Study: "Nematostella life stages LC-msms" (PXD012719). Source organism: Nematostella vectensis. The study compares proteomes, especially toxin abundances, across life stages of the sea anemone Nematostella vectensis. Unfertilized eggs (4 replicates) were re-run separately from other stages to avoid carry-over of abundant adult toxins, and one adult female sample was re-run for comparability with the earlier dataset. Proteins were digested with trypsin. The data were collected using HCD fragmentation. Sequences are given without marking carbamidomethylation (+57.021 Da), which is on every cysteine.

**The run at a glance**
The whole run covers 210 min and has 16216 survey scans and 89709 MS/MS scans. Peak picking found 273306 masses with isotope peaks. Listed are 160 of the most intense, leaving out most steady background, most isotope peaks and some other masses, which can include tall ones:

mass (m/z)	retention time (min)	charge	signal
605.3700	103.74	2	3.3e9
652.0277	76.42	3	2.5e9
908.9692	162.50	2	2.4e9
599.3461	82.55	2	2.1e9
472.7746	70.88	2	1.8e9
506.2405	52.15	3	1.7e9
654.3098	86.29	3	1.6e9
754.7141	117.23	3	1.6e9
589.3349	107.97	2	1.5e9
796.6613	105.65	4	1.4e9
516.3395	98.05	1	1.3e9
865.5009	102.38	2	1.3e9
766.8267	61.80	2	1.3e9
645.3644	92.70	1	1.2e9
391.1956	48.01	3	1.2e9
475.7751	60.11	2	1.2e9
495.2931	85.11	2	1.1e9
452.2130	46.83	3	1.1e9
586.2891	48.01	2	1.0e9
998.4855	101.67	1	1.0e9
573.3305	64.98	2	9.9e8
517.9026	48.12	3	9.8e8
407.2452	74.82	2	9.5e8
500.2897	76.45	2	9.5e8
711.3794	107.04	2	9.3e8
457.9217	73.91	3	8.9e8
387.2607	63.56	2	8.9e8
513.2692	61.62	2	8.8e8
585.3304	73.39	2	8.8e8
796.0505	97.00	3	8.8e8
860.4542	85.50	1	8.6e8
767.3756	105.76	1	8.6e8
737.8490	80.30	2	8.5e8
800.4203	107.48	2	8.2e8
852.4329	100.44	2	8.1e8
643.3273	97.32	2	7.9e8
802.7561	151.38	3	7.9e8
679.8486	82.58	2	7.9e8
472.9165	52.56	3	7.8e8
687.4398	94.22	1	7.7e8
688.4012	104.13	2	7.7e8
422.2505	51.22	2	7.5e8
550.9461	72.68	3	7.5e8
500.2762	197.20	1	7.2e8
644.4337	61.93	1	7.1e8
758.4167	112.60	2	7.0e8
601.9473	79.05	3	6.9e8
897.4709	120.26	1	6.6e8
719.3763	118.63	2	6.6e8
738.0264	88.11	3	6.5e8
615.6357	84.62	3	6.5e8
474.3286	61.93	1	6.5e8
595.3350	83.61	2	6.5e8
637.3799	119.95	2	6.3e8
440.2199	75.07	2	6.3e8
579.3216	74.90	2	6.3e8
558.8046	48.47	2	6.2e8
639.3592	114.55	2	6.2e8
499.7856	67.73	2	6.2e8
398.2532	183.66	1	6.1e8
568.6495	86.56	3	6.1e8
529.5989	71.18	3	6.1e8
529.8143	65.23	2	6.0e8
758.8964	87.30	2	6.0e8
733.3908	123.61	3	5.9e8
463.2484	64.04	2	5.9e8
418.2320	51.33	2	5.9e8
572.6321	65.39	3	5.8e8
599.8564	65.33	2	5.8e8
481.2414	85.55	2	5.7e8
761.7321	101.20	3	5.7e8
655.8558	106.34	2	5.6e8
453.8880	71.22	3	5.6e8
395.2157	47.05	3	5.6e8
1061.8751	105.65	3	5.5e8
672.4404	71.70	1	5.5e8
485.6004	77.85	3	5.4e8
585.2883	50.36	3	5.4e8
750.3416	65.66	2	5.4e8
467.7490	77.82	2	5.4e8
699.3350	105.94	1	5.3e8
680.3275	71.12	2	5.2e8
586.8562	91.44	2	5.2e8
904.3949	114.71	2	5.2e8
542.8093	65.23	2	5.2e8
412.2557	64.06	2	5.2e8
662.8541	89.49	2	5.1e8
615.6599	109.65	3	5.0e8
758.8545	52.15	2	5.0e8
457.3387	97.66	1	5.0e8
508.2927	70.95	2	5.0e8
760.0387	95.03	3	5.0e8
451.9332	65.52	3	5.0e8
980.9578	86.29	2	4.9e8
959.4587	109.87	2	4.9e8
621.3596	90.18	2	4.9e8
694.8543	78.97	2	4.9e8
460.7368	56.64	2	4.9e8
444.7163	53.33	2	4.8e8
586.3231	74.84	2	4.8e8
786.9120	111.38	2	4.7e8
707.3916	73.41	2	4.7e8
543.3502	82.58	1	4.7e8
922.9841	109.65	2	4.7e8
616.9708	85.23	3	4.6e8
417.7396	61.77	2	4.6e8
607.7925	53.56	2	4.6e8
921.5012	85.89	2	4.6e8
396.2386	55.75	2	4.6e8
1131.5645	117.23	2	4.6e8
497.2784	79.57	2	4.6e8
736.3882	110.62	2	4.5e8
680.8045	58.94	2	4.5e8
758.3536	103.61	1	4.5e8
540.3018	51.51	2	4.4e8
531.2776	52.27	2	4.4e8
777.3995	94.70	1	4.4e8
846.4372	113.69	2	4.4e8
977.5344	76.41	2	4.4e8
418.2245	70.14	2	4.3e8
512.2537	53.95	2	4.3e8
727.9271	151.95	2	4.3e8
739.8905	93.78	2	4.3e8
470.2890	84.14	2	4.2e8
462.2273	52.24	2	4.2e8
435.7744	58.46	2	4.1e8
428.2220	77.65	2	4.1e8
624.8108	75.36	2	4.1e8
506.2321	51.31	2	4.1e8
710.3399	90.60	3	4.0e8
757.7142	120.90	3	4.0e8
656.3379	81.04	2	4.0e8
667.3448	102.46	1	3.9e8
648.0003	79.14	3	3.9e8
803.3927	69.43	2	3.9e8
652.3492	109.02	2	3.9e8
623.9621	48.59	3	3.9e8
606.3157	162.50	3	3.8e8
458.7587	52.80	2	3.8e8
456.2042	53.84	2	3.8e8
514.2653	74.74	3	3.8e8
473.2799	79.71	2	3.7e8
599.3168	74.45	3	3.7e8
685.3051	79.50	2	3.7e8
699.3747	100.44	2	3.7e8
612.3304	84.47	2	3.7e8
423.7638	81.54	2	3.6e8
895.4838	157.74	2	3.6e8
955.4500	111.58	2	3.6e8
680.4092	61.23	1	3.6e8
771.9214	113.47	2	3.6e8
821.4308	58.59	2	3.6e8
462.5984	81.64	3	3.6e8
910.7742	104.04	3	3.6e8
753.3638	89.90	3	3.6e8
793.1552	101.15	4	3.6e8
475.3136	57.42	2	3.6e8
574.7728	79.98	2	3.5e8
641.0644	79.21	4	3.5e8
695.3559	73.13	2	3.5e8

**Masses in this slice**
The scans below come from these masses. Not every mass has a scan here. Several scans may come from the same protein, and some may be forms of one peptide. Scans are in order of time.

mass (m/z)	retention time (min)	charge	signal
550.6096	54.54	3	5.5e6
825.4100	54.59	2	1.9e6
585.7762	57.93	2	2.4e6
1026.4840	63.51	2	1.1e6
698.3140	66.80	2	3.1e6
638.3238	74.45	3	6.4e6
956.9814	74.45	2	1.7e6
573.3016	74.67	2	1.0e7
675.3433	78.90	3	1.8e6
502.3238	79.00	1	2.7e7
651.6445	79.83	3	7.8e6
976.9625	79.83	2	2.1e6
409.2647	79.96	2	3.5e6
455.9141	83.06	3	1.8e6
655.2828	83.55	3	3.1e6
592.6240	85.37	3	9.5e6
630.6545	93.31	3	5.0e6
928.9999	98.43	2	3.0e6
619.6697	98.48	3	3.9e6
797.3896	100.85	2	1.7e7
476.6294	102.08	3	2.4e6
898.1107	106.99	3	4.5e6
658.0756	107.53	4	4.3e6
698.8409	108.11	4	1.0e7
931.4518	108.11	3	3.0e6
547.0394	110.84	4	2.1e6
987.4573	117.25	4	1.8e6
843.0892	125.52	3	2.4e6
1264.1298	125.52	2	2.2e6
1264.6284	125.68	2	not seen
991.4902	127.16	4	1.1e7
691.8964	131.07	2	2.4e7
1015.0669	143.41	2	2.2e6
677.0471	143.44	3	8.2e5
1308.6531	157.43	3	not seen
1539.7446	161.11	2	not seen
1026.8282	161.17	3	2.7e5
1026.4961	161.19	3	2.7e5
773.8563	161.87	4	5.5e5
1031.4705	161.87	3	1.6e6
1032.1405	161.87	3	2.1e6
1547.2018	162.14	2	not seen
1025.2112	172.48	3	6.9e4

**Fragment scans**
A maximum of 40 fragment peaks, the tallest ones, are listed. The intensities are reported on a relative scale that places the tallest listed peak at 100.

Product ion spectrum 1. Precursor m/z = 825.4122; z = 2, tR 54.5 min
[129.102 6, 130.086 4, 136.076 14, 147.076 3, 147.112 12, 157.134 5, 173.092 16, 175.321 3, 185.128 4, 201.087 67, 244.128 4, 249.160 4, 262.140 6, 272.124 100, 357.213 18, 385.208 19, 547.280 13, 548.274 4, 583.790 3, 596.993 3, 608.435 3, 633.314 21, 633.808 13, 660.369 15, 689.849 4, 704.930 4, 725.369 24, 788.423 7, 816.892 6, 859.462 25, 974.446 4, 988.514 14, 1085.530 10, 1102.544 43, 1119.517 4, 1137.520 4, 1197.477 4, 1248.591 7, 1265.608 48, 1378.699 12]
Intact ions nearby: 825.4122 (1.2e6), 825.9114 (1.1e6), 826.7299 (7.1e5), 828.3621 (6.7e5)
Assigned peaks: 147.112 (y1), 262.140 (y2), 547.280 (y4), 660.369 (y5), 788.423 (y6), 859.462 (y7), 988.514 (y8), 1102.544 (y9), 1265.608 (y10), 633.314 (y10++), 1378.699 (y11), 689.849 (y11++), 725.369 (y12++), 201.087 (b2), 272.124 (b3), 385.208 (b4), 548.274 (b5), 129.102 (y1-H2O), 130.086 (y1-NH3), 1248.591 (y10-NH3), 1085.530 (b10-H2O), 173.092 (a2), 244.128 (a3), 357.213 (a4), 816.892 (precursor-NH3++), 157.134 (internal-AL-CO), 185.128 (internal-AL), 136.076 (Y immonium)
First choice: AEALYNEAQIREDK
Certainty: 0.99
Source protein: Uncharacterized protein (NEMVEDRAFT_v1g243062, A7S5T7)

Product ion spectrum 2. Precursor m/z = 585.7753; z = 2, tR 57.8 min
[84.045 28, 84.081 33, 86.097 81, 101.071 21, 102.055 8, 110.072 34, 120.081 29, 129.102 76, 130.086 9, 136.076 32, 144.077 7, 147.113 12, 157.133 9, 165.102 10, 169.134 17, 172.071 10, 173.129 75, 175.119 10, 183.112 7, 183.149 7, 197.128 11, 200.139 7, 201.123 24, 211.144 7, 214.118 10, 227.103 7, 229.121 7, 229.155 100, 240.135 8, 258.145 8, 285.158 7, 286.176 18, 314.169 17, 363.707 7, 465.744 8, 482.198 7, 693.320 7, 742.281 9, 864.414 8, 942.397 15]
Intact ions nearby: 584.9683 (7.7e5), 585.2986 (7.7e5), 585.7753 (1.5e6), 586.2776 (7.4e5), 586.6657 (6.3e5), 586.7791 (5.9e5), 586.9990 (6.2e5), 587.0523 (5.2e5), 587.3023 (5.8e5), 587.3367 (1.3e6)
Assigned peaks: 229.155 (y2), 201.123 (b2), 942.397 (b9), 211.144 (y2-H2O), 183.112 (b2-H2O), 173.129 (a2), 227.103 (internal-EP), 84.045 (E-H2O immonium), 86.097 (L/I immonium), 102.055 (E immonium), 110.072 (H immonium)
First choice: TVEMHTGGEPL
Certainty: 0.45
Source protein: trans-L-3-hydroxyproline dehydratase (NEMVEDRAFT_v1g231235, A7SZV9), if the peptide is right

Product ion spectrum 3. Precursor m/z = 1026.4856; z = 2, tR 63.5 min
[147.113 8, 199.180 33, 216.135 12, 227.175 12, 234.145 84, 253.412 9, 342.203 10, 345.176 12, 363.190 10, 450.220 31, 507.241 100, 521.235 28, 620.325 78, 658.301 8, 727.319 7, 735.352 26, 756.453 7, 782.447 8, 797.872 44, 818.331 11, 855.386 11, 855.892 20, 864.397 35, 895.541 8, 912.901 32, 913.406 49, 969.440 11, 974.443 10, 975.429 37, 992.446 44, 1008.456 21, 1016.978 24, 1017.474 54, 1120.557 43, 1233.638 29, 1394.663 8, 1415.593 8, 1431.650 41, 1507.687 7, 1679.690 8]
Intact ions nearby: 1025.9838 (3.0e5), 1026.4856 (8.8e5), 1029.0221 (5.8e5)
Assigned peaks: 147.113 (y1), 234.145 (y2), 363.190 (y3), 450.220 (y4), 507.241 (y5), 620.325 (y6), 735.352 (y7), 864.397 (y8), 992.446 (y9), 1120.557 (y10), 1233.638 (y11), 1507.687 (y13), 797.872 (y14++), 855.386 (y15++), 912.901 (y16++), 969.440 (y17++), 227.175 (b2), 342.203 (b3), 658.301 (b6), 818.331 (b7), 1431.650 (b12), 216.135 (y2-H2O), 345.176 (y3-H2O), 974.443 (y9-H2O), 975.429 (y9-NH3), 913.406 (b8-H2O), 199.180 (a2), 1016.978 (precursor-H2O++), 1017.474 (precursor-NH3++), 855.892 (y15++ isotope)
First choice: LLDDSNCLKQEDIGSESK at M+1
Certainty: 0.99
Source protein: EGF-like domain-containing protein (NEMVEDRAFT_v1g213913, A7SKZ9)

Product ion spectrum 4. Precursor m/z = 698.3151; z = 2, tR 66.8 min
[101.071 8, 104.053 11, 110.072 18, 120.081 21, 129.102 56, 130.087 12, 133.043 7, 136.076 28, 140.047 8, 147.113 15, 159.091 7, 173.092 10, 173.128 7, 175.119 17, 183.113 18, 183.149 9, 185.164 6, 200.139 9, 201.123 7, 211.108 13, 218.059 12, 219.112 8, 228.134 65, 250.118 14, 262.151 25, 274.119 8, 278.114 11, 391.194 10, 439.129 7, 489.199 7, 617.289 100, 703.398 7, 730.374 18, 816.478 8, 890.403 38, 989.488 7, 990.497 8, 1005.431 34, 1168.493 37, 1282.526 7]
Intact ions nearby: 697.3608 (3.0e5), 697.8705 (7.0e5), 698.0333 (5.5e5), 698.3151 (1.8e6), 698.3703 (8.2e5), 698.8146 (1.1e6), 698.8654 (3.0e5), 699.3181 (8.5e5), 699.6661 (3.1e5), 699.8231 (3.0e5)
Assigned peaks: 175.119 (y1), 262.151 (y2), 617.289 (y5), 730.374 (y6), 890.403 (y7), 1168.493 (y9), 1282.526 (y10), 228.134 (b2), 391.194 (b3), 1005.431 (b8), 211.108 (b2-NH3), 489.199 (b4-NH3), 200.139 (a2), 250.118 (internal-NY-CO), 274.119 (internal-CL), 278.114 (internal-NY), 439.129 (internal-YDC), 133.043 (C(cam) immonium), 136.076 (Y immonium)
First choice: INYDCLPEESR
Certainty: 0.99
Source protein: SUEL-type lectin domain-containing protein (NEMVEDRAFT_v1g232013, A7RMJ5)

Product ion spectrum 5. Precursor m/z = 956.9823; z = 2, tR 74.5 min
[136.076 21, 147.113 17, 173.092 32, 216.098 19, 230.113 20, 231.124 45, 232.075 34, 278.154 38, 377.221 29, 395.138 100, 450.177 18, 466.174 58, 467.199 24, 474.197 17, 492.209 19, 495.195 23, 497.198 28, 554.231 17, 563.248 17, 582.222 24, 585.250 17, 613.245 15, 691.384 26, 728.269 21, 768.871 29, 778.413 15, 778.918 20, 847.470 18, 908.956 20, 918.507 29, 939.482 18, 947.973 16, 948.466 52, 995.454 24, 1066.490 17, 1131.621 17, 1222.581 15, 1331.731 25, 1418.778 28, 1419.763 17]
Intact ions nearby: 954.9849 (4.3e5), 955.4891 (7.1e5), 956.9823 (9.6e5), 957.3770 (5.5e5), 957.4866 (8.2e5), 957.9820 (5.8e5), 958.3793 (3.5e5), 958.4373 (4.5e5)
Assigned peaks: 147.113 (y1), 278.154 (y2), 377.221 (y3), 691.384 (y6), 847.470 (y8), 918.507 (y9), 1131.621 (y11), 1331.731 (y13), 1418.778 (y14), 778.413 (y15++), 495.195 (b4), 582.222 (b5), 995.454 (b9), 1066.490 (b10), 1222.581 (b12), 768.871 (b15++), 216.098 (a2), 467.199 (a4), 554.231 (a5), 947.973 (precursor-H2O++), 948.466 (precursor-NH3++), 778.918 (y15++ isotope)
First choice: NENHSSLNVAGVTNVVMK
Certainty: 0.99
Source protein: EGF-like domain-containing protein (NEMVEDRAFT_v1g213913, A7SKZ9)

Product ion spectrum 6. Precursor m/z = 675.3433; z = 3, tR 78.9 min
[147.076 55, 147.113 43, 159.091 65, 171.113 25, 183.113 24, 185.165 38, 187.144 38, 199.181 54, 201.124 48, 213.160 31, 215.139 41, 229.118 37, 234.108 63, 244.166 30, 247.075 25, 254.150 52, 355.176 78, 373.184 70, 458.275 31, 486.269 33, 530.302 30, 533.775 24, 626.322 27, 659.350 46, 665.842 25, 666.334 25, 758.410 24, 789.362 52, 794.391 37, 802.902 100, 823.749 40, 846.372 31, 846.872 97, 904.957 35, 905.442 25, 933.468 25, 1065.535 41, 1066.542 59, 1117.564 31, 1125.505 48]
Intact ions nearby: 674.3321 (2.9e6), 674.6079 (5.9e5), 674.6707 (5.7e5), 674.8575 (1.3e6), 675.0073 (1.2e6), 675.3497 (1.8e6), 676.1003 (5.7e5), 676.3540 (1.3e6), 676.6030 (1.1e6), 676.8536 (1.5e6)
Assigned peaks: 530.302 (y5), 659.350 (y6), 758.410 (y7), 1117.564 (y11), 802.902 (y15++), 904.957 (y17++), 215.139 (b2), 794.391 (y15-NH3++), 254.150 (b3-H2O), 187.144 (a2), 244.166 (a3)
First choice: LTGFPFDKGSSQVEAVNAR at M+1
Certainty: 0.90
Source protein: Uncharacterized protein (NEMVEDRAFT_v1g225518, A7TD61)

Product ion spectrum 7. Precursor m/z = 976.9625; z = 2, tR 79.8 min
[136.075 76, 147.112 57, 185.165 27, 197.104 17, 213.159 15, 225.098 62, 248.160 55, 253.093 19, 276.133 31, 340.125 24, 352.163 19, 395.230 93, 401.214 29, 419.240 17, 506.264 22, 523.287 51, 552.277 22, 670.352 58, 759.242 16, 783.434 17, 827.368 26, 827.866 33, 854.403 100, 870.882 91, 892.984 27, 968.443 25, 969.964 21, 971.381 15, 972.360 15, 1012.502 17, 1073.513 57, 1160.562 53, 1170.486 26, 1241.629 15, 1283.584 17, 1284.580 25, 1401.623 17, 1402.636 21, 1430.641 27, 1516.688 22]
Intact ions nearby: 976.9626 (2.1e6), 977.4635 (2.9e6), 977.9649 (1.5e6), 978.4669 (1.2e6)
Assigned peaks: 147.112 (y1), 248.160 (y2), 395.230 (y3), 523.287 (y4), 670.352 (y5), 783.434 (y6), 1241.629 (y11), 1401.623 (y12), 1516.688 (y13), 827.368 (y14++), 870.882 (y15++), 213.159 (b2), 552.277 (b5), 971.381 (b9), 1170.486 (b11), 1283.584 (b12), 1430.641 (b13), 506.264 (y4-NH3), 419.240 (b4-H2O), 185.165 (a2), 1402.636 (a13), 968.443 (precursor-NH3++), 197.104 (internal-SH-CO), 225.098 (internal-SH), 253.093 (internal-HD), 276.133 (internal-FQ), 340.125 (internal-SHD), 827.866 (y14++ isotope), 1284.580 (b12 isotope)
First choice: LVSHDCSGDQALFQFTK
Certainty: 0.99
Source protein: EGF-like domain-containing protein (NEMVEDRAFT_v1g213913, A7SKZ9)

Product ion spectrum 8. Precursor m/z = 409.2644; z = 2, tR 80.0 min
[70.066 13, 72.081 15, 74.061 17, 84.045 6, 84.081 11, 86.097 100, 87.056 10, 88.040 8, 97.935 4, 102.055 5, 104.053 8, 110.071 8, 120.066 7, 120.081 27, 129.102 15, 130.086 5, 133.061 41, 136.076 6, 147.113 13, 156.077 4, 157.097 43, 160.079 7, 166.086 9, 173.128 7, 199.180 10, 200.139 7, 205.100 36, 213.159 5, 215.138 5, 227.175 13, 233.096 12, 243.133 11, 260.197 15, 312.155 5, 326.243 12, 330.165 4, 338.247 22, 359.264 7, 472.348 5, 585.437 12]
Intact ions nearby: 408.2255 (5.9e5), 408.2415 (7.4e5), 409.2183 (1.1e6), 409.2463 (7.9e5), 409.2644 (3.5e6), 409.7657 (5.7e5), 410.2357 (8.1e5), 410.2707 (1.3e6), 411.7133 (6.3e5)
Assigned peaks: 147.113 (y1), 260.197 (y2), 359.264 (y3), 472.348 (y4), 585.437 (y5), 233.096 (b2), 129.102 (y1-H2O), 130.086 (y1-NH3), 74.061 (a1), 205.100 (a2), 199.180 (internal-LI-CO), 213.159 (internal-IV), 227.175 (internal-LI), 326.243 (internal-LIV), 72.081 (V immonium), 84.081 (K-NH3 immonium), 86.097 (L/I immonium), 104.053 (M immonium)
First choice: TMLIVLK
Certainty: 0.99
Source protein: Aminoglycoside phosphotransferase domain-containing protein (NEMVEDRAFT_v1g207020, A7S596)

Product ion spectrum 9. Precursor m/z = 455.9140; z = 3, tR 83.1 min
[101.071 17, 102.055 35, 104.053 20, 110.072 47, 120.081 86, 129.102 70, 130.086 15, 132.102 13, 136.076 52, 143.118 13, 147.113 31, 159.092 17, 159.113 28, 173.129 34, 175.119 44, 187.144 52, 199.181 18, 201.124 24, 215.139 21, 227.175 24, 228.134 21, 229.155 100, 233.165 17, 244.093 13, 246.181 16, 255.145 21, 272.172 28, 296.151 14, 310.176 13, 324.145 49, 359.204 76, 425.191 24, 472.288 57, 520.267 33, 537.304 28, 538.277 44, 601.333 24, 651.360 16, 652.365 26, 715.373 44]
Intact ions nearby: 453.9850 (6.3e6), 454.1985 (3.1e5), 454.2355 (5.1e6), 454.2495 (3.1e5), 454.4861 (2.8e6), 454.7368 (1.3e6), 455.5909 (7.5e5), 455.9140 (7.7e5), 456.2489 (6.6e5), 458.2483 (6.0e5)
Assigned peaks: 175.119 (y1), 272.172 (y2), 359.204 (y3), 472.288 (y4), 601.333 (y5), 715.373 (y6), 324.145 (b2), 425.191 (b3), 538.277 (b4), 651.360 (b5), 255.145 (y2-NH3), 228.134 (y4-NH3++), 520.267 (b4-H2O), 296.151 (a2), 173.129 (internal-LS-CO), 187.144 (internal-TI-CO), 199.181 (internal-II-CO), 201.124 (internal-LS), 215.139 (internal-TI), 227.175 (internal-II), 244.093 (internal-NE), 102.055 (E immonium), 110.072 (H immonium), 159.092 (W immonium)
First choice: HWTIINELSPR
Certainty: 0.99
Source protein: Uncharacterized protein (NEMVEDRAFT_v1g174172, A7STJ8)

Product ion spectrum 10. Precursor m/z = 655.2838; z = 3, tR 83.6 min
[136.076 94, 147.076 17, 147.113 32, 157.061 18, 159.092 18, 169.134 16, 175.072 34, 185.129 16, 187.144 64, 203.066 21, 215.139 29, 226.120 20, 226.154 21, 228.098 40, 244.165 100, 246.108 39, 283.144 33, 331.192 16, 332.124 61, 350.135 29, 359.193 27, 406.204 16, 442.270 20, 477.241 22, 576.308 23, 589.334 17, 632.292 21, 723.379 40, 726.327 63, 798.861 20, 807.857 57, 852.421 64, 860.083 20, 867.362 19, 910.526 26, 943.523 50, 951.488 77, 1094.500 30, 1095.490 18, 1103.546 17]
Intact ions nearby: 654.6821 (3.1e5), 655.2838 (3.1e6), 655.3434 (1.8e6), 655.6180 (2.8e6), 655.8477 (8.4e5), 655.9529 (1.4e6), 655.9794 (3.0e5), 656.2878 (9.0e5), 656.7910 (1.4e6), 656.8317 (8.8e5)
Assigned peaks: 147.113 (y1), 244.165 (y2), 442.270 (y4), 589.334 (y5), 943.523 (y8), 1103.546 (y9), 632.292 (y10++), 726.327 (y12++), 807.857 (y13++), 203.066 (b2), 350.135 (b3), 226.154 (y2-H2O), 798.861 (y13-H2O++), 332.124 (b3-H2O), 175.072 (a2), 136.076 (Y immonium)
First choice: DSFYGMCCPEKFPTPK
Certainty: 0.99
Source protein: EGF-like domain-containing protein (NEMVEDRAFT_v1g213913, A7SKZ9)

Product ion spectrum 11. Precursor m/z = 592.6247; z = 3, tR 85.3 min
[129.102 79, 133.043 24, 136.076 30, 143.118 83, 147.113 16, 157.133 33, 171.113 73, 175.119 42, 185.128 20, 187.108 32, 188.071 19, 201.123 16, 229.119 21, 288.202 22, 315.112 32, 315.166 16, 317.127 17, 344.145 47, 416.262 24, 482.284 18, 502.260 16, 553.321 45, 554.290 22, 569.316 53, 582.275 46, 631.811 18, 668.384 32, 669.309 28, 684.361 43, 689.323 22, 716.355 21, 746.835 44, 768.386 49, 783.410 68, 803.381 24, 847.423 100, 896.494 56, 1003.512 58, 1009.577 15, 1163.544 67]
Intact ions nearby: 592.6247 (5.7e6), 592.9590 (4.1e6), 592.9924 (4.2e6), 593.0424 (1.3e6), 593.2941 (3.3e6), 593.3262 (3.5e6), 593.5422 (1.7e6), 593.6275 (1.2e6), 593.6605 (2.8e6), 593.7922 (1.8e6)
Assigned peaks: 175.119 (y1), 288.202 (y2), 416.262 (y3), 553.321 (y4), 684.361 (y5), 847.423 (y6), 1003.512 (y8), 502.260 (y8++), 1163.544 (y9), 582.275 (y9++), 631.811 (y10++), 689.323 (y11++), 746.835 (y12++), 803.381 (y13++), 171.113 (b2), 143.118 (a2), 157.133 (internal-AL-CO), 185.128 (internal-AL), 201.123 (internal-LD-CO), 229.119 (internal-LD), 317.127 (internal-VCG), 344.145 (internal-LDD), 133.043 (C(cam) immonium), 136.076 (Y immonium)
First choice: VALDDVCGVYMHQIR
Certainty: 0.99
Source protein: Uncharacterized protein (NEMVEDRAFT_v1g243062, A7S5T7)

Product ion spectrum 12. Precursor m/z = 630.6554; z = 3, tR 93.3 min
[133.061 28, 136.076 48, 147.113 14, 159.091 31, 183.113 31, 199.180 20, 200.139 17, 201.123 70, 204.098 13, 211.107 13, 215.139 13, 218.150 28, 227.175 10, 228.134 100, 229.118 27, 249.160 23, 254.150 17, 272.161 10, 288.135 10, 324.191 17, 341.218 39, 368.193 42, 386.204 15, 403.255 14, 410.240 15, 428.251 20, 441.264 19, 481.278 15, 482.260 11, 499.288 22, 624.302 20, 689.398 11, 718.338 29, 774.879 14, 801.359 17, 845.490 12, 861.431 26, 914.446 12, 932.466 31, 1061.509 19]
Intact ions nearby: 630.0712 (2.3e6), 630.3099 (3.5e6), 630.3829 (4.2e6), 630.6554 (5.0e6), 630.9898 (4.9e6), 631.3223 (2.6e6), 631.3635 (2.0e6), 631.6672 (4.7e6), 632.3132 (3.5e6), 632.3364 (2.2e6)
Assigned peaks: 147.113 (y1), 218.150 (y2), 861.431 (y8), 932.466 (y9), 1061.509 (y10), 624.302 (y11++), 718.338 (y13++), 774.879 (y14++), 229.118 (b2), 200.139 (y2-H2O), 211.107 (b2-H2O), 324.191 (b3-H2O), 201.123 (a2), 159.091 (W immonium)
First choice: EVLLSTWEAGLDDKDAK
Certainty: 0.99
Source protein: Uncharacterized protein (NEMVEDRAFT_v1g225518, A7TD61)

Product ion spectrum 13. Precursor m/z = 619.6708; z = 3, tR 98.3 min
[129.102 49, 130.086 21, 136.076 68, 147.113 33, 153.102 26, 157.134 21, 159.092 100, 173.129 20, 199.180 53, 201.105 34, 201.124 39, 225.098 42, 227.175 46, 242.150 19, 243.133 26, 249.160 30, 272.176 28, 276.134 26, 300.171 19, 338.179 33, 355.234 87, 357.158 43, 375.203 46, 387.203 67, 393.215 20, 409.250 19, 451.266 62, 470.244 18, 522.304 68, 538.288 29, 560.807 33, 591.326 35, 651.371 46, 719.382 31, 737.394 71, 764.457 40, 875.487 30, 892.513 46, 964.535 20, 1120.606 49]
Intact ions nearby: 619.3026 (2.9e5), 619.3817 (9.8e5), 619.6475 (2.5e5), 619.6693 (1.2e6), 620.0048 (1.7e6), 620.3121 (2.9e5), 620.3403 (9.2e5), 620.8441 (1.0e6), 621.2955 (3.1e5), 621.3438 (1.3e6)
Assigned peaks: 147.113 (y1), 538.288 (y4), 651.371 (y5), 764.457 (y6), 892.513 (y7), 1120.606 (y9), 560.807 (y9++), 225.098 (b2), 338.179 (b3), 451.266 (b4), 522.304 (b5), 737.394 (b7), 129.102 (y1-H2O), 130.086 (y1-NH3), 875.487 (y7-NH3), 591.326 (b6-H2O), 719.382 (b7-H2O), 173.129 (internal-SL-CO), 199.180 (internal-LI-CO), 201.124 (internal-SL), 227.175 (internal-LI), 242.150 (internal-QI), 243.133 (internal-IE), 355.234 (internal-QII), 357.158 (internal-QPM), 470.244 (internal-PMQI), 136.076 (Y immonium)
First choice: HSLIASQPMQIIEYVK
Certainty: 0.99
Source protein: EGF-like domain-containing protein (NEMVEDRAFT_v1g213913, A7SKZ9)

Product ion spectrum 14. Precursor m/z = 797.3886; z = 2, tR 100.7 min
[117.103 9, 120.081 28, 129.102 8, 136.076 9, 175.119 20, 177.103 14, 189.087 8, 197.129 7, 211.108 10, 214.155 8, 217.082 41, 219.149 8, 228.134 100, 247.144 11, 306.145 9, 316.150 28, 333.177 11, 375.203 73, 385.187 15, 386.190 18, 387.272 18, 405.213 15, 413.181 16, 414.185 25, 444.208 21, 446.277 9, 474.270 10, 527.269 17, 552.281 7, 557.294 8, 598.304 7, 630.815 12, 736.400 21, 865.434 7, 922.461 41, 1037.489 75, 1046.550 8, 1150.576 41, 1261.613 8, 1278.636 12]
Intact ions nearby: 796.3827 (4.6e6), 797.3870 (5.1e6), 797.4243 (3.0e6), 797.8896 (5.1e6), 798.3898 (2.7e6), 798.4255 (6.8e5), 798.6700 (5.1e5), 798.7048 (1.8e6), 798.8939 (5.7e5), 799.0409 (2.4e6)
Assigned peaks: 175.119 (y1), 387.272 (y3), 736.400 (y6), 865.434 (y7), 922.461 (y8), 1037.489 (y9), 1150.576 (y10), 1278.636 (y11), 217.082 (b2), 316.150 (b3), 444.208 (b4), 557.294 (b5), 1261.613 (y11-NH3), 630.815 (y11-H2O++), 189.087 (a2), 228.134 (internal-VQ), 120.081 (F immonium)
First choice: TDVQIDGESFDLVR
Certainty: 0.99
Source protein: Uncharacterized protein (NEMVEDRAFT_v1g243062, A7S5T7)

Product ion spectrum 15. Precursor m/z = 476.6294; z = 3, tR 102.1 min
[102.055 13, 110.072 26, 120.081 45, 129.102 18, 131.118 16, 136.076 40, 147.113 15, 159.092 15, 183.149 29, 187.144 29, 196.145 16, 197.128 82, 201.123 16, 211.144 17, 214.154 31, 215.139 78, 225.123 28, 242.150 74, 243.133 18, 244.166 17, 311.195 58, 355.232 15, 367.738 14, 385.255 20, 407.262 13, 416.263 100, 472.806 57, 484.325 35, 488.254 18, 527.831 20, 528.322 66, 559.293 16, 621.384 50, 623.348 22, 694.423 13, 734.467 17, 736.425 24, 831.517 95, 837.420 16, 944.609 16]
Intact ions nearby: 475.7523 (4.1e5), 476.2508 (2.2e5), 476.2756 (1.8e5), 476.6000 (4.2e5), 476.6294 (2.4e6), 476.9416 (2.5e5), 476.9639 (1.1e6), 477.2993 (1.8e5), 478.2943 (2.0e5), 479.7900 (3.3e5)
Assigned peaks: 385.255 (y3), 484.325 (y4), 621.384 (y5), 311.195 (y5++), 734.467 (y6), 367.738 (y6++), 831.517 (y7), 416.263 (y7++), 944.609 (y8), 472.806 (y8++), 243.133 (b2), 211.144 (y2-H2O), 528.322 (y9-NH3++), 225.123 (b2-H2O), 102.055 (a1), 215.139 (a2), 214.154 (internal-LQ-CO), 242.150 (internal-LQ), 355.232 (internal-LLQ), 110.072 (H immonium)
First choice: ELLQLPLHVRPL
Certainty: 0.99
Source protein: Nuclear-interacting partner of ALK (NEMVEDRAFT_v1g240625, A7RTT0)

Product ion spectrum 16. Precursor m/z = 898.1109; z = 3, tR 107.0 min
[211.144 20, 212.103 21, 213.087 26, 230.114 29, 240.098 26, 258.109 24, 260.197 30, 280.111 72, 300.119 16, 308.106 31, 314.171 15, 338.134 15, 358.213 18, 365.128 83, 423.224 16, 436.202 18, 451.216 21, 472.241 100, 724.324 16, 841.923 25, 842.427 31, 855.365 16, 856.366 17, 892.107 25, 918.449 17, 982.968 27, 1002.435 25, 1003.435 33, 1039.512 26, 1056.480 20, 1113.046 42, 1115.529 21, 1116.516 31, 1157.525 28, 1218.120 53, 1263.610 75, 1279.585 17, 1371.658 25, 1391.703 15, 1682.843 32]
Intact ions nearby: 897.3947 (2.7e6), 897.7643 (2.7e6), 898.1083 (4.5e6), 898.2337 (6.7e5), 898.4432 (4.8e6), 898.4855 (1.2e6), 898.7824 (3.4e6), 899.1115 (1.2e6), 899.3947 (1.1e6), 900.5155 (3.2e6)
Assigned peaks: 1056.480 (y8), 1157.525 (y9), 1371.658 (y11), 1682.843 (y14), 841.923 (y14++), 308.106 (b2), 365.128 (b3), 280.111 (a2), 842.427 (y14++ isotope)
First choice: CFGVTDTLNPTLTLTSDCDKLYR at M+2
Certainty: 0.85
Competing matches: CFGVTDTLN(deam)PTLTLTSDCDKLYR at M+1, probability 0.05
Deamidation and a 13C precursor both add about 1 Da.
Source protein: EGF-like domain-containing protein (NEMVEDRAFT_v1g213913, A7SKZ9)

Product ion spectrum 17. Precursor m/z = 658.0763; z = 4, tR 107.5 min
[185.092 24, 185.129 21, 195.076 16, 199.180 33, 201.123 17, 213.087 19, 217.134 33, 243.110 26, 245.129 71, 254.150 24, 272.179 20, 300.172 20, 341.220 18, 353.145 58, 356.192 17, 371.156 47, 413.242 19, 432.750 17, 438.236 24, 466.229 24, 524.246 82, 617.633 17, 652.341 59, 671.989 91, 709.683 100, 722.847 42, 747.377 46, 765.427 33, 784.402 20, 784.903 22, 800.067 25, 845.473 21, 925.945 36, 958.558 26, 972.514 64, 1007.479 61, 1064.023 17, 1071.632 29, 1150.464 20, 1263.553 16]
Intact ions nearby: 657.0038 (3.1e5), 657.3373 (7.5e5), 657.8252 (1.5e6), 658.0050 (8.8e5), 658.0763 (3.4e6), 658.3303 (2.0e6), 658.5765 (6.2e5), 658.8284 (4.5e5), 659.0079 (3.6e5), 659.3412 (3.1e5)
Assigned peaks: 524.246 (y4), 652.341 (y5), 765.427 (y6), 432.750 (y7++), 925.945 (y15++), 617.633 (y15+++), 1007.479 (y16++), 671.989 (y16+++), 1064.023 (y17++), 709.683 (y17+++), 747.377 (y18+++), 800.067 (y20+++), 213.087 (b2-H2O), 371.156 (b4-H2O)
First choice: ETGTLLYNLERDDEDVLKGYER at M+1
Certainty: 0.90
Source protein: EGF-like domain-containing protein (NEMVEDRAFT_v1g213913, A7SKZ9)

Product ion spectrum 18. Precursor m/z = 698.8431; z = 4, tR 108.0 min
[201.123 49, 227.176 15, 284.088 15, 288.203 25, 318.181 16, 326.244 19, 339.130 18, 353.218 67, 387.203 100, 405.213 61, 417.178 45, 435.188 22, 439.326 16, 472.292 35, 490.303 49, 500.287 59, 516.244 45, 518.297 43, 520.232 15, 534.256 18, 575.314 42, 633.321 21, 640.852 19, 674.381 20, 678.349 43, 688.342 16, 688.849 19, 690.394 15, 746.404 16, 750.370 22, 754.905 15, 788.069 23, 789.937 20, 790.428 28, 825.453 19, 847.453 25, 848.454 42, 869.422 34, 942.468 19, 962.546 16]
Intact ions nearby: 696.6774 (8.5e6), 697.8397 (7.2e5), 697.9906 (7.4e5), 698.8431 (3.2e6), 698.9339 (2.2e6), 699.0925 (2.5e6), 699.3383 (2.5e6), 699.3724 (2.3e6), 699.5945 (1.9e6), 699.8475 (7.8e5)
Assigned peaks: 825.453 (y8), 640.852 (y13++), 690.394 (y14++), 754.905 (y15++), 790.428 (y16++), 746.404 (y15-NH3++)
First choice: IKHCDDDESLAEVAAEALHNSVGALK
Certainty: 0.60
Source protein: Uncharacterized protein (NEMVEDRAFT_v1g243062, A7S5T7), if the peptide is right

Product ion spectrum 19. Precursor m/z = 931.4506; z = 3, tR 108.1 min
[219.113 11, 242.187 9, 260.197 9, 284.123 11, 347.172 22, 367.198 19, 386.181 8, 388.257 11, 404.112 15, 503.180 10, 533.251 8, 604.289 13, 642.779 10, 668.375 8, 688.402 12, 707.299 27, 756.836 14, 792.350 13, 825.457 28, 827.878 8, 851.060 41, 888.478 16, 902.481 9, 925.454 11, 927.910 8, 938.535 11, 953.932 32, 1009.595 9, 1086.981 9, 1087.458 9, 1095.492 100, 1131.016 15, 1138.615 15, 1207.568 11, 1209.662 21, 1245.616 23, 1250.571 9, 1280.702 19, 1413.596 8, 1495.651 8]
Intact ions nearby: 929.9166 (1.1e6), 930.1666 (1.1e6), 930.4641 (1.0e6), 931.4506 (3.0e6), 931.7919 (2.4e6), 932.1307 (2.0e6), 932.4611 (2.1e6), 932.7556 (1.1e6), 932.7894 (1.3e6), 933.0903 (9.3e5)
Assigned peaks: 260.197 (y2), 388.257 (y4), 688.402 (y7), 825.457 (y8), 938.535 (y9), 1009.595 (y10), 1138.615 (y11), 1209.662 (y12), 1280.702 (y13), 1207.568 (y23++), 851.060 (y24+++), 242.187 (b2), 642.779 (b11++), 1413.596 (b12), 707.299 (b12++), 756.836 (b13++), 792.350 (b14++), 827.878 (b15++), 927.910 (b17++), 1495.651 (b13-NH3), 925.454 (precursor-H2O+++)
First choice: IKHCDDDESLAEVAAEALHNSVGALK
Certainty: 0.90
Source protein: Uncharacterized protein (NEMVEDRAFT_v1g243062, A7S5T7)
Probably co-isolated: FAQWAPGEPSNLNMHELCCAIGYK/3 at m/z 931.76, with 219.113 (b2), 347.172 (b3), 367.198 (y3), 533.251 (b4), 604.289 (b5), 1250.571 (y10)

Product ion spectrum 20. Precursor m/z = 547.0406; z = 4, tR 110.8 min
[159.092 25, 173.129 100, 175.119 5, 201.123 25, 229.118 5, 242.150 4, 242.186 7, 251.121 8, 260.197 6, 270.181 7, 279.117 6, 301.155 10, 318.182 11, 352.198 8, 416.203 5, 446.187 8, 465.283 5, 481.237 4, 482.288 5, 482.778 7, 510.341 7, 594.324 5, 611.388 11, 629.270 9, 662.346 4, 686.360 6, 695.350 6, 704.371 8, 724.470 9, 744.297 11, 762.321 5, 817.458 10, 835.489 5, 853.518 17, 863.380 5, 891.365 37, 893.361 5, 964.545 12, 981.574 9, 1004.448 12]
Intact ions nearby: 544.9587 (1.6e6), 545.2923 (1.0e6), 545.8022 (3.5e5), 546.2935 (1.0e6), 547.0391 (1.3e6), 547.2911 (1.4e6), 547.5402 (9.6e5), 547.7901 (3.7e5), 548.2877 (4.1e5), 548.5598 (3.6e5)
Assigned peaks: 260.197 (y2), 510.341 (y4), 611.388 (y5), 724.470 (y6), 853.518 (y7), 981.574 (y8), 662.346 (y16+++), 201.123 (b2), 416.203 (b7++), 242.186 (y2-H2O), 964.545 (y8-NH3), 482.288 (y8-H2O++), 482.778 (y8-NH3++), 173.129 (a2), 242.150 (internal-IQ), 352.198 (internal-LTH), 465.283 (internal-LTHI), 481.237 (internal-ELTH)
First choice: SLFDDRPMEIQELTHIIK
Certainty: 0.90
Source protein: t-SNARE coiled-coil homology domain-containing protein (NEMVEDRAFT_v1g83451, A7RJ63)

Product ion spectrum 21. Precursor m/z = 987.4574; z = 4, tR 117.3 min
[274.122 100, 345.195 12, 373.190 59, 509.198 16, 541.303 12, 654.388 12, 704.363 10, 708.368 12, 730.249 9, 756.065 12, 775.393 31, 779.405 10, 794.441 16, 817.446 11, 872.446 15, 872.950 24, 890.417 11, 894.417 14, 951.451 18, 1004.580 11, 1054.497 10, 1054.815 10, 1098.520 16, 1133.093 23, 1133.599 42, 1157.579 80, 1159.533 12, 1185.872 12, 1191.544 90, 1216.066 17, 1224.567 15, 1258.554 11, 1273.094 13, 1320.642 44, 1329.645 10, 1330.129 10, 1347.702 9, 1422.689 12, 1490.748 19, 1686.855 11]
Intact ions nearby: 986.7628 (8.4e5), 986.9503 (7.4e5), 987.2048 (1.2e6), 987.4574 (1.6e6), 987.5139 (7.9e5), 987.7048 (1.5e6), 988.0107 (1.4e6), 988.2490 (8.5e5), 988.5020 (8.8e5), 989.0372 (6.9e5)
Assigned peaks: 872.446 (y8), 1216.066 (y21++), 1273.094 (y22++), 1191.544 (y32+++), 1224.567 (y33+++), 274.122 (b2), 373.190 (b3), 890.417 (b24+++), 951.451 (y16-NH3++), 345.195 (a3)
First choice: CLVPDAESDDGKINPAENTELMLRDECTSVGSFFK at M+2
Certainty: 0.60
Source protein: EGF-like domain-containing protein (NEMVEDRAFT_v1g213913, A7SKZ9), if the peptide is right

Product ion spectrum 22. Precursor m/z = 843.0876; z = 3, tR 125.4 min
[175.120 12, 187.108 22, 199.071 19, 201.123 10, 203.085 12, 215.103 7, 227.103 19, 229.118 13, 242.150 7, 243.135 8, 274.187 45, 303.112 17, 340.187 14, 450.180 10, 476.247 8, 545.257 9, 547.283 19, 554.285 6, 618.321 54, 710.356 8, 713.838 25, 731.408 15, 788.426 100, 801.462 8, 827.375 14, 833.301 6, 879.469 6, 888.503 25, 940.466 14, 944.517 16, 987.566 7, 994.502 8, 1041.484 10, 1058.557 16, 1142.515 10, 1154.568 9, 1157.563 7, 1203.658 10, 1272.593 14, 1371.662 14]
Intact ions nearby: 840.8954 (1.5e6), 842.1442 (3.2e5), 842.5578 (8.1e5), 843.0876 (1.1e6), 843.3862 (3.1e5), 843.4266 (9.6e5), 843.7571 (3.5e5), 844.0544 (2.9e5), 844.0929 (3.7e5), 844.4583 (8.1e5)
Assigned peaks: 175.120 (y1), 274.187 (y2), 476.247 (y4), 547.283 (y5), 618.321 (y6), 731.408 (y7), 788.426 (y8), 944.517 (y10), 1058.557 (y11), 215.103 (b2), 554.285 (b5), 1041.484 (b9), 1154.568 (b10), 187.108 (a2), 201.123 (internal-IS), 227.103 (internal-PE), 229.118 (internal-DL), 242.150 (internal-GIA), 243.135 (internal-EL), 340.187 (internal-PEL)
First choice: DVPELTEQEISDLNGVGIAASDVR
Certainty: 0.99
Source protein: EGF-like domain-containing protein (NEMVEDRAFT_v1g213913, A7SKZ9)

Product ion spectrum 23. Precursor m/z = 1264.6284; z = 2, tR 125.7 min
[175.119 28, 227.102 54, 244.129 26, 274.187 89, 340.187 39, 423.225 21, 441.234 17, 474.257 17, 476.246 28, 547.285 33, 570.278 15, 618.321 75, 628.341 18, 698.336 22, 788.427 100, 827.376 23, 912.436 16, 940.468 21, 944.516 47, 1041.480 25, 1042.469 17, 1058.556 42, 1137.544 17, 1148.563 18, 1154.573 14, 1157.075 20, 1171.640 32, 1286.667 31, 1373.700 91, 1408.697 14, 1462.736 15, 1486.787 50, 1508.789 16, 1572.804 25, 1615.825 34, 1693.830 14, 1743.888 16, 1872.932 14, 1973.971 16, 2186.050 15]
Assigned peaks: 175.119 (y1), 274.187 (y2), 476.246 (y4), 547.285 (y5), 618.321 (y6), 788.427 (y8), 944.516 (y10), 1058.556 (y11), 1171.640 (y12), 1286.667 (y13), 1373.700 (y14), 1486.787 (y15), 1615.825 (y16), 1743.888 (y17), 1872.932 (y18), 1973.971 (y19), 1157.075 (y22++), 912.436 (b8), 1041.480 (b9), 1148.563 (y22-NH3++), 1137.544 (b10-NH3), 227.102 (internal-PE), 340.187 (internal-PEL), 441.234 (internal-PELT), 570.278 (internal-PELTE), 698.336 (internal-PELTEQ)
First choice: DVPELTEQEISDLNGVGIAASDVR at M+1
Certainty: 0.99
Source protein: EGF-like domain-containing protein (NEMVEDRAFT_v1g213913, A7SKZ9)

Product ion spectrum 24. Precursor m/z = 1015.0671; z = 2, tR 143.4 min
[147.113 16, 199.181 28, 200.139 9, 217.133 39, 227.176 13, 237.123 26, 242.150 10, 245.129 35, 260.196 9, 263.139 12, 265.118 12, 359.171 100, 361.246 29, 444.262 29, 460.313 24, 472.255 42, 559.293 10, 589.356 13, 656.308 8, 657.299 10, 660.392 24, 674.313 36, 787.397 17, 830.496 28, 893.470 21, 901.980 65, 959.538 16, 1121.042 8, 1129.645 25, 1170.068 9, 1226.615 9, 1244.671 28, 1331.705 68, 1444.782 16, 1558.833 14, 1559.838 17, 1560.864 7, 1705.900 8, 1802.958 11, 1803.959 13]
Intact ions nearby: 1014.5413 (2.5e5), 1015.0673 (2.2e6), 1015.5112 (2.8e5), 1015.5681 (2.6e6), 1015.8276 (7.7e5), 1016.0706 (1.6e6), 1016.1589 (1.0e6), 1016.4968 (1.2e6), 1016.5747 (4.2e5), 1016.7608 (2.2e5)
Assigned peaks: 147.113 (y1), 260.196 (y2), 361.246 (y3), 460.313 (y4), 589.356 (y5), 660.392 (y6), 830.496 (y8), 959.538 (y9), 1129.645 (y11), 1244.671 (y12), 1331.705 (y13), 1444.782 (y14), 1558.833 (y15), 1705.900 (y16), 1802.958 (y17), 901.980 (y17++), 227.176 (b2), 893.470 (y17-NH3++), 199.181 (a2), 217.133 (internal-PF-CO), 242.150 (internal-GIA), 245.129 (internal-PF), 359.171 (internal-PFN), 472.255 (internal-IPFN), 674.313 (internal-PFNLSD), 1559.838 (y15 isotope), 1803.959 (y17 isotope)
First choice: IIPFNLSDIGEGIAEVTIK
Certainty: 0.99
Source protein: Dihydrolipoamide acetyltransferase component of pyruvate dehydrogenase complex (NEMVEDRAFT_v1g90374, A7RQN7)

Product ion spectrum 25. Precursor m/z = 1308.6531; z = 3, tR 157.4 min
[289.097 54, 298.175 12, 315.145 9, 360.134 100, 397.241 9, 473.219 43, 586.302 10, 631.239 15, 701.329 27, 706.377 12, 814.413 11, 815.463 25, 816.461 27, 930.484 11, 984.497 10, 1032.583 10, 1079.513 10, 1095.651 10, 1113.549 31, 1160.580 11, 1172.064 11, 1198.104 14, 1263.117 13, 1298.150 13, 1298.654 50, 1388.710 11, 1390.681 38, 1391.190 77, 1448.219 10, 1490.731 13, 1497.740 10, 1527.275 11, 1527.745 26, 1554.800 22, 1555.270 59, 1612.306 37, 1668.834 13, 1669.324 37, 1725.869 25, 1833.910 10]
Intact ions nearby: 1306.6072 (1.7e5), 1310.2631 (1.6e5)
Assigned peaks: 815.463 (y7), 930.484 (y8), 1160.580 (y10), 1390.681 (y24++), 1490.731 (y26++), 1668.834 (y30++), 289.097 (b2), 360.134 (b3), 473.219 (b4), 586.302 (b5), 701.329 (b6), 814.413 (b7), 298.175 (internal-SLP), 816.461 (y7 isotope), 1391.190 (y24++ isotope), 1669.324 (y30++ isotope)
First choice: CQALLDLGASLPLLDSLTYKDMDEVTEDGLEQLQK at M+2
Certainty: 0.90
Source protein: Nuclear-interacting partner of ALK (NEMVEDRAFT_v1g240625, A7RTT0)

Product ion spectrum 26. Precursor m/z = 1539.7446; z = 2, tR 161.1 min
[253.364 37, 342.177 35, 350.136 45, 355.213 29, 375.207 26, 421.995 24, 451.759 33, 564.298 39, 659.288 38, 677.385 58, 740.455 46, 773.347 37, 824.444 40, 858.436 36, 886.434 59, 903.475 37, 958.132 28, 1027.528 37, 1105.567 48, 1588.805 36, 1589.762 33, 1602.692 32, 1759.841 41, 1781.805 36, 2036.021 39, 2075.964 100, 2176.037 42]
Assigned peaks: 564.298 (y5), 677.385 (y6), 2075.964 (y18), 350.136 (b3), 773.347 (b7-NH3), 886.434 (b8-NH3), 342.177 (internal-NNI)
First choice: YDALVNNIVSTDMDFNQLEAFLTSQTK at M+1
Certainty: 0.60
Source protein: COMM domain-containing protein 1 (NEMVEDRAFT_v1g222319, A7T4R6), if the peptide is right

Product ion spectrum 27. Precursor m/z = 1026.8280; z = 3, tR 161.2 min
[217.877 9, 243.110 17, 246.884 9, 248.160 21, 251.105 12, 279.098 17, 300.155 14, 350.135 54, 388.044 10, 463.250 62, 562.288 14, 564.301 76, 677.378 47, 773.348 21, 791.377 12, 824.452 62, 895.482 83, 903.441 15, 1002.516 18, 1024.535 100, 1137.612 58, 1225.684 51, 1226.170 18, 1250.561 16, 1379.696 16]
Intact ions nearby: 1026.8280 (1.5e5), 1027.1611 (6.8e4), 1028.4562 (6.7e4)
Assigned peaks: 248.160 (y2), 463.250 (y4), 564.301 (y5), 677.378 (y6), 824.452 (y7), 895.482 (y8), 1024.535 (y9), 1137.612 (y10), 1379.696 (y12), 279.098 (b2), 350.135 (b3), 562.288 (b5), 903.441 (b8), 1002.516 (b9), 773.348 (b7-NH3), 251.105 (a2), 243.110 (internal-NQ), 300.155 (internal-DAL)
First choice: YDALVNNIVSTDMDFNQLEAFLTSQTK at M+1
Certainty: 0.85
Competing matches: YDALVNNIVSTDMDFN(deam)QLEAFLTSQTK, probability 0.10
Deamidation and a 13C precursor both add about 1 Da.
Source protein: COMM domain-containing protein 1 (NEMVEDRAFT_v1g222319, A7T4R6)

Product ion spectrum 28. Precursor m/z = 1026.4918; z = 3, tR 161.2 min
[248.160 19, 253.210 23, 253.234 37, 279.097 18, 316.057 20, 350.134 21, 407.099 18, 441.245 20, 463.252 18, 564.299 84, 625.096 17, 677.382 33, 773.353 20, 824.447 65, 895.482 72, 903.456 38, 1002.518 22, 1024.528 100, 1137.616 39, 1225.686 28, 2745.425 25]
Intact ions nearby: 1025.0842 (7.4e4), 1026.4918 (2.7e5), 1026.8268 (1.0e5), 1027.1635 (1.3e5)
Assigned peaks: 248.160 (y2), 463.252 (y4), 564.299 (y5), 677.382 (y6), 824.447 (y7), 895.482 (y8), 1024.528 (y9), 1137.616 (y10), 279.097 (b2), 350.134 (b3), 903.456 (b8), 1002.518 (b9), 773.353 (b7-NH3), 441.245 (internal-LVNN)
First choice: YDALVNNIVSTDMDFNQLEAFLTSQTK
Certainty: 0.90
Source protein: COMM domain-containing protein 1 (NEMVEDRAFT_v1g222319, A7T4R6)

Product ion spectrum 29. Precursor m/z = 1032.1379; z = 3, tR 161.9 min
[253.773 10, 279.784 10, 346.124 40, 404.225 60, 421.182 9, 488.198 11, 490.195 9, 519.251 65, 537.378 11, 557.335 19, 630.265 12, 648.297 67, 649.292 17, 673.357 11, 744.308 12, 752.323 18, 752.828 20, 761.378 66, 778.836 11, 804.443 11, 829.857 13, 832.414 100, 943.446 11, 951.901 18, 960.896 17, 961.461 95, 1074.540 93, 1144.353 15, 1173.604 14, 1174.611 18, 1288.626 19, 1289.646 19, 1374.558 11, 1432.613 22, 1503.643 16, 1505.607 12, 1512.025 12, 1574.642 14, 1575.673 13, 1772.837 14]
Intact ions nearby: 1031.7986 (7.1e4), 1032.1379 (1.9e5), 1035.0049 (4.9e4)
Assigned peaks: 404.225 (y3), 519.251 (y4), 648.297 (y5), 761.378 (y6), 832.414 (y7), 961.461 (y8), 1074.540 (y9), 1173.604 (y10), 1288.626 (y11), 1432.613 (b13), 1503.643 (b14), 752.323 (b14++), 943.446 (y8-H2O), 778.836 (b15-H2O++), 346.124 (internal-TED), 752.828 (b14++ isotope), 1174.611 (y10 isotope)
First choice: MATAADELHTDFEAATEDVIEALEDTQR at M+2
Certainty: 0.90
Source protein: Uncharacterized protein (NEMVEDRAFT_v1g243062, A7S5T7)

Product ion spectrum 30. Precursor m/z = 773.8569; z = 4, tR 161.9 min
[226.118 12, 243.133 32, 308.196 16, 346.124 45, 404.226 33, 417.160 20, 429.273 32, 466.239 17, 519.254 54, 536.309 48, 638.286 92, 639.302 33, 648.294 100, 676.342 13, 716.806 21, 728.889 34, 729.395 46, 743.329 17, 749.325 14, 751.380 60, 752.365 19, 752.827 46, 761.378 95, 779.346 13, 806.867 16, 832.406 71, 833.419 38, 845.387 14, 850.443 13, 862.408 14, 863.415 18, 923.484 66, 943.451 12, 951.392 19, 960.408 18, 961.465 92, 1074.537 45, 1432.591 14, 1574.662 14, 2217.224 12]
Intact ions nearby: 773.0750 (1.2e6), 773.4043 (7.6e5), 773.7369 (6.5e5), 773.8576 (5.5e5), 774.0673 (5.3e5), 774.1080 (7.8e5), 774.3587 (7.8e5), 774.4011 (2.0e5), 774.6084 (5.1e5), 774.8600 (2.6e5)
Assigned peaks: 404.226 (y3), 519.254 (y4), 648.294 (y5), 761.378 (y6), 832.406 (y7), 961.465 (y8), 1074.537 (y9), 1432.591 (b13), 716.806 (b13++), 1574.662 (b15), 960.408 (b18++), 943.451 (y8-H2O), 743.329 (b14-H2O++), 951.392 (b18-H2O++), 243.133 (internal-EL), 346.124 (internal-TED), 417.160 (internal-ATED)
First choice: MATAADELHTDFEAATEDVIEALEDTQR
Certainty: 0.90
Source protein: Uncharacterized protein (NEMVEDRAFT_v1g243062, A7S5T7)

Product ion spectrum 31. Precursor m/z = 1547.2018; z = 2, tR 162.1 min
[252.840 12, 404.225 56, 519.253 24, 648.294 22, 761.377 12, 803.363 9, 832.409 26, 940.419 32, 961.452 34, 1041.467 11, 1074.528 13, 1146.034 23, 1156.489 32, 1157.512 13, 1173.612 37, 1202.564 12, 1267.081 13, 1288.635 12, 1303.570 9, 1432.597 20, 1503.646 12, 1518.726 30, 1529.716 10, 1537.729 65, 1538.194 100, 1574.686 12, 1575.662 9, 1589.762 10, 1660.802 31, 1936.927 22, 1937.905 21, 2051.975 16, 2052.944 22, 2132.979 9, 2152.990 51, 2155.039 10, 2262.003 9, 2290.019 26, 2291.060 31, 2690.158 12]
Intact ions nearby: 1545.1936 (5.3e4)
Assigned peaks: 404.225 (y3), 519.253 (y4), 648.294 (y5), 761.377 (y6), 832.409 (y7), 961.452 (y8), 1074.528 (y9), 1173.612 (y10), 1288.635 (y11), 1518.726 (y13), 1589.762 (y14), 1660.802 (y15), 1936.927 (y17), 2152.990 (y19), 2290.019 (y20), 803.363 (b8), 940.419 (b9), 1041.467 (b10), 1156.489 (b11), 1303.570 (b12), 1432.597 (b13), 1503.646 (b14), 1574.686 (b15), 1157.512 (b22-H2O++), 1538.194 (precursor-NH3++)
First choice: MATAADELHTDFEAATEDVIEALEDTQR at M+1
Certainty: 0.99
Source protein: Uncharacterized protein (NEMVEDRAFT_v1g243062, A7S5T7)

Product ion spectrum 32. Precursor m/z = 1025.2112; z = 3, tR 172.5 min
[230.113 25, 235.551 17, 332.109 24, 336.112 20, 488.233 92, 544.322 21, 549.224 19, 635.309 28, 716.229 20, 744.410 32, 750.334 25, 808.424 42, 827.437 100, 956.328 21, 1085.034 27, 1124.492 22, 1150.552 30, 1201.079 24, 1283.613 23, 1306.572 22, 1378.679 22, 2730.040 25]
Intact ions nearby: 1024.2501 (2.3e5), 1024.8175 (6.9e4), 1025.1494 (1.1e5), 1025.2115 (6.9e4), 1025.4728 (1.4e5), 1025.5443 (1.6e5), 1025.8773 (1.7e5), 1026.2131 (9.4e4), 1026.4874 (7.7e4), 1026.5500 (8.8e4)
Assigned peaks: none
First choice: unknown

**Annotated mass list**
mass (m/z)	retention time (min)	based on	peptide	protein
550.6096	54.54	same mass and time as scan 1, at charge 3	AEALYNEAQIREDK	Uncharacterized protein (A7S5T7)
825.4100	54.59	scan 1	AEALYNEAQIREDK	Uncharacterized protein (A7S5T7)
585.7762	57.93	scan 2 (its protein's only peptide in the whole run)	TVEMHTGGEPL (only a guess)	trans-L-3-hydroxyproline dehydratase (A7SZV9), if the peptide is right (rests on one peptide)
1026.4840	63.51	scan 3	LLDDSNCLKQEDIGSESK at M+1	EGF-like domain-containing protein (A7SKZ9)
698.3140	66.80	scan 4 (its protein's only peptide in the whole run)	INYDCLPEESR	SUEL-type lectin domain-containing protein (A7RMJ5) (rests on one peptide)
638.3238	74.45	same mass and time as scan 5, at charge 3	NENHSSLNVAGVTNVVMK	EGF-like domain-containing protein (A7SKZ9)
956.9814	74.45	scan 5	NENHSSLNVAGVTNVVMK	EGF-like domain-containing protein (A7SKZ9)
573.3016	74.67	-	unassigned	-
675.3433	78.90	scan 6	LTGFPFDKGSSQVEAVNAR at M+1	Uncharacterized protein (A7TD61)
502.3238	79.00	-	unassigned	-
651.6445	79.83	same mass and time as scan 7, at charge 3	LVSHDCSGDQALFQFTK	EGF-like domain-containing protein (A7SKZ9)
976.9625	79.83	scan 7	LVSHDCSGDQALFQFTK	EGF-like domain-containing protein (A7SKZ9)
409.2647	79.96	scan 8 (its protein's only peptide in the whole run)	TMLIVLK	Aminoglycoside phosphotransferase domain-containing protein (A7S596) (rests on one peptide)
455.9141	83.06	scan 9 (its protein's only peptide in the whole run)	HWTIINELSPR	Uncharacterized protein (A7STJ8) (rests on one peptide)
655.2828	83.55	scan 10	DSFYGMCCPEKFPTPK	EGF-like domain-containing protein (A7SKZ9)
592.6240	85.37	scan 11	VALDDVCGVYMHQIR	Uncharacterized protein (A7S5T7)
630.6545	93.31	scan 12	EVLLSTWEAGLDDKDAK	Uncharacterized protein (A7TD61)
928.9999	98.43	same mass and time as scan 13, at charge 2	HSLIASQPMQIIEYVK	EGF-like domain-containing protein (A7SKZ9)
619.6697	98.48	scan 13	HSLIASQPMQIIEYVK	EGF-like domain-containing protein (A7SKZ9)
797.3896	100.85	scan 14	TDVQIDGESFDLVR	Uncharacterized protein (A7S5T7)
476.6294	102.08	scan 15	ELLQLPLHVRPL	Nuclear-interacting partner of ALK (A7RTT0)
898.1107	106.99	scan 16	CFGVTDTLNPTLTLTSDCDKLYR at M+2	EGF-like domain-containing protein (A7SKZ9)
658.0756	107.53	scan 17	ETGTLLYNLERDDEDVLKGYER at M+1	EGF-like domain-containing protein (A7SKZ9)
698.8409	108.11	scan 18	IKHCDDDESLAEVAAEALHNSVGALK (uncertain)	Uncharacterized protein (A7S5T7), if the peptide is right
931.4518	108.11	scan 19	IKHCDDDESLAEVAAEALHNSVGALK	Uncharacterized protein (A7S5T7)
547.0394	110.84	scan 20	SLFDDRPMEIQELTHIIK	t-SNARE coiled-coil homology domain-containing protein (A7RJ63)
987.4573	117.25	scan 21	CLVPDAESDDGKINPAENTELMLRDECTSVGSFFK at M+2 (uncertain)	EGF-like domain-containing protein (A7SKZ9), if the peptide is right
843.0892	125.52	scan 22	DVPELTEQEISDLNGVGIAASDVR	EGF-like domain-containing protein (A7SKZ9)
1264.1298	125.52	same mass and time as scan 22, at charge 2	DVPELTEQEISDLNGVGIAASDVR	EGF-like domain-containing protein (A7SKZ9)
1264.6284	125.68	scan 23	DVPELTEQEISDLNGVGIAASDVR at M+1	EGF-like domain-containing protein (A7SKZ9)
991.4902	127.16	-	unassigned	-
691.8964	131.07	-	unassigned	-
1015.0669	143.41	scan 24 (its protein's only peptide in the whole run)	IIPFNLSDIGEGIAEVTIK	Dihydrolipoamide acetyltransferase component of pyruvate dehydrogenase complex (A7RQN7) (rests on one peptide)
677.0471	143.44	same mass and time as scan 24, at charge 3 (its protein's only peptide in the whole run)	IIPFNLSDIGEGIAEVTIK	Dihydrolipoamide acetyltransferase component of pyruvate dehydrogenase complex (A7RQN7) (rests on one peptide)
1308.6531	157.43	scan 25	CQALLDLGASLPLLDSLTYKDMDEVTEDGLEQLQK at M+2	Nuclear-interacting partner of ALK (A7RTT0)
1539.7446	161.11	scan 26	YDALVNNIVSTDMDFNQLEAFLTSQTK at M+1 (uncertain)	COMM domain-containing protein 1 (A7T4R6), if the peptide is right
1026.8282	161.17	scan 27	YDALVNNIVSTDMDFNQLEAFLTSQTK at M+1	COMM domain-containing protein 1 (A7T4R6)
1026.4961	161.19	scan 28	YDALVNNIVSTDMDFNQLEAFLTSQTK	COMM domain-containing protein 1 (A7T4R6)
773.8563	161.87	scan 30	MATAADELHTDFEAATEDVIEALEDTQR	Uncharacterized protein (A7S5T7)
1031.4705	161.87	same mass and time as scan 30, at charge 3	MATAADELHTDFEAATEDVIEALEDTQR	Uncharacterized protein (A7S5T7)
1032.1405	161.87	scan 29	MATAADELHTDFEAATEDVIEALEDTQR at M+2	Uncharacterized protein (A7S5T7)
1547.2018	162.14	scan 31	MATAADELHTDFEAATEDVIEALEDTQR at M+1	Uncharacterized protein (A7S5T7)
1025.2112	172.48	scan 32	unassigned	-

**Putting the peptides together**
- Scans 1, 11, 14, 19, 29, 30 and 31: 5 peptides of Uncharacterized protein (NEMVEDRAFT_v1g243062, A7S5T7). These scans cover residues 7-20, 134-161, 201-214, 298-323 and 387-401 of its 462 residues. Scan 18 may belong here too.
- Scans 3, 5, 7, 10, 13, 16, 17, 22 and 23: 8 peptides of EGF-like domain-containing protein (NEMVEDRAFT_v1g213913, A7SKZ9). These scans cover residues 99-121, 291-306, 354-388, 837-852, 860-883, 1304-1325 and 1416-1433 of its 1502 residues. Scan 21 may belong here too.
- Scans 6 and 12: 2 peptides of Uncharacterized protein (NEMVEDRAFT_v1g225518, A7TD61). These scans cover residues 44-60 and 72-90 of its 202 residues.
- Scans 15 and 25: 2 peptides of Nuclear-interacting partner of ALK (NEMVEDRAFT_v1g240625, A7RTT0). These scans cover residues 85-119 and 325-336 of its 510 residues.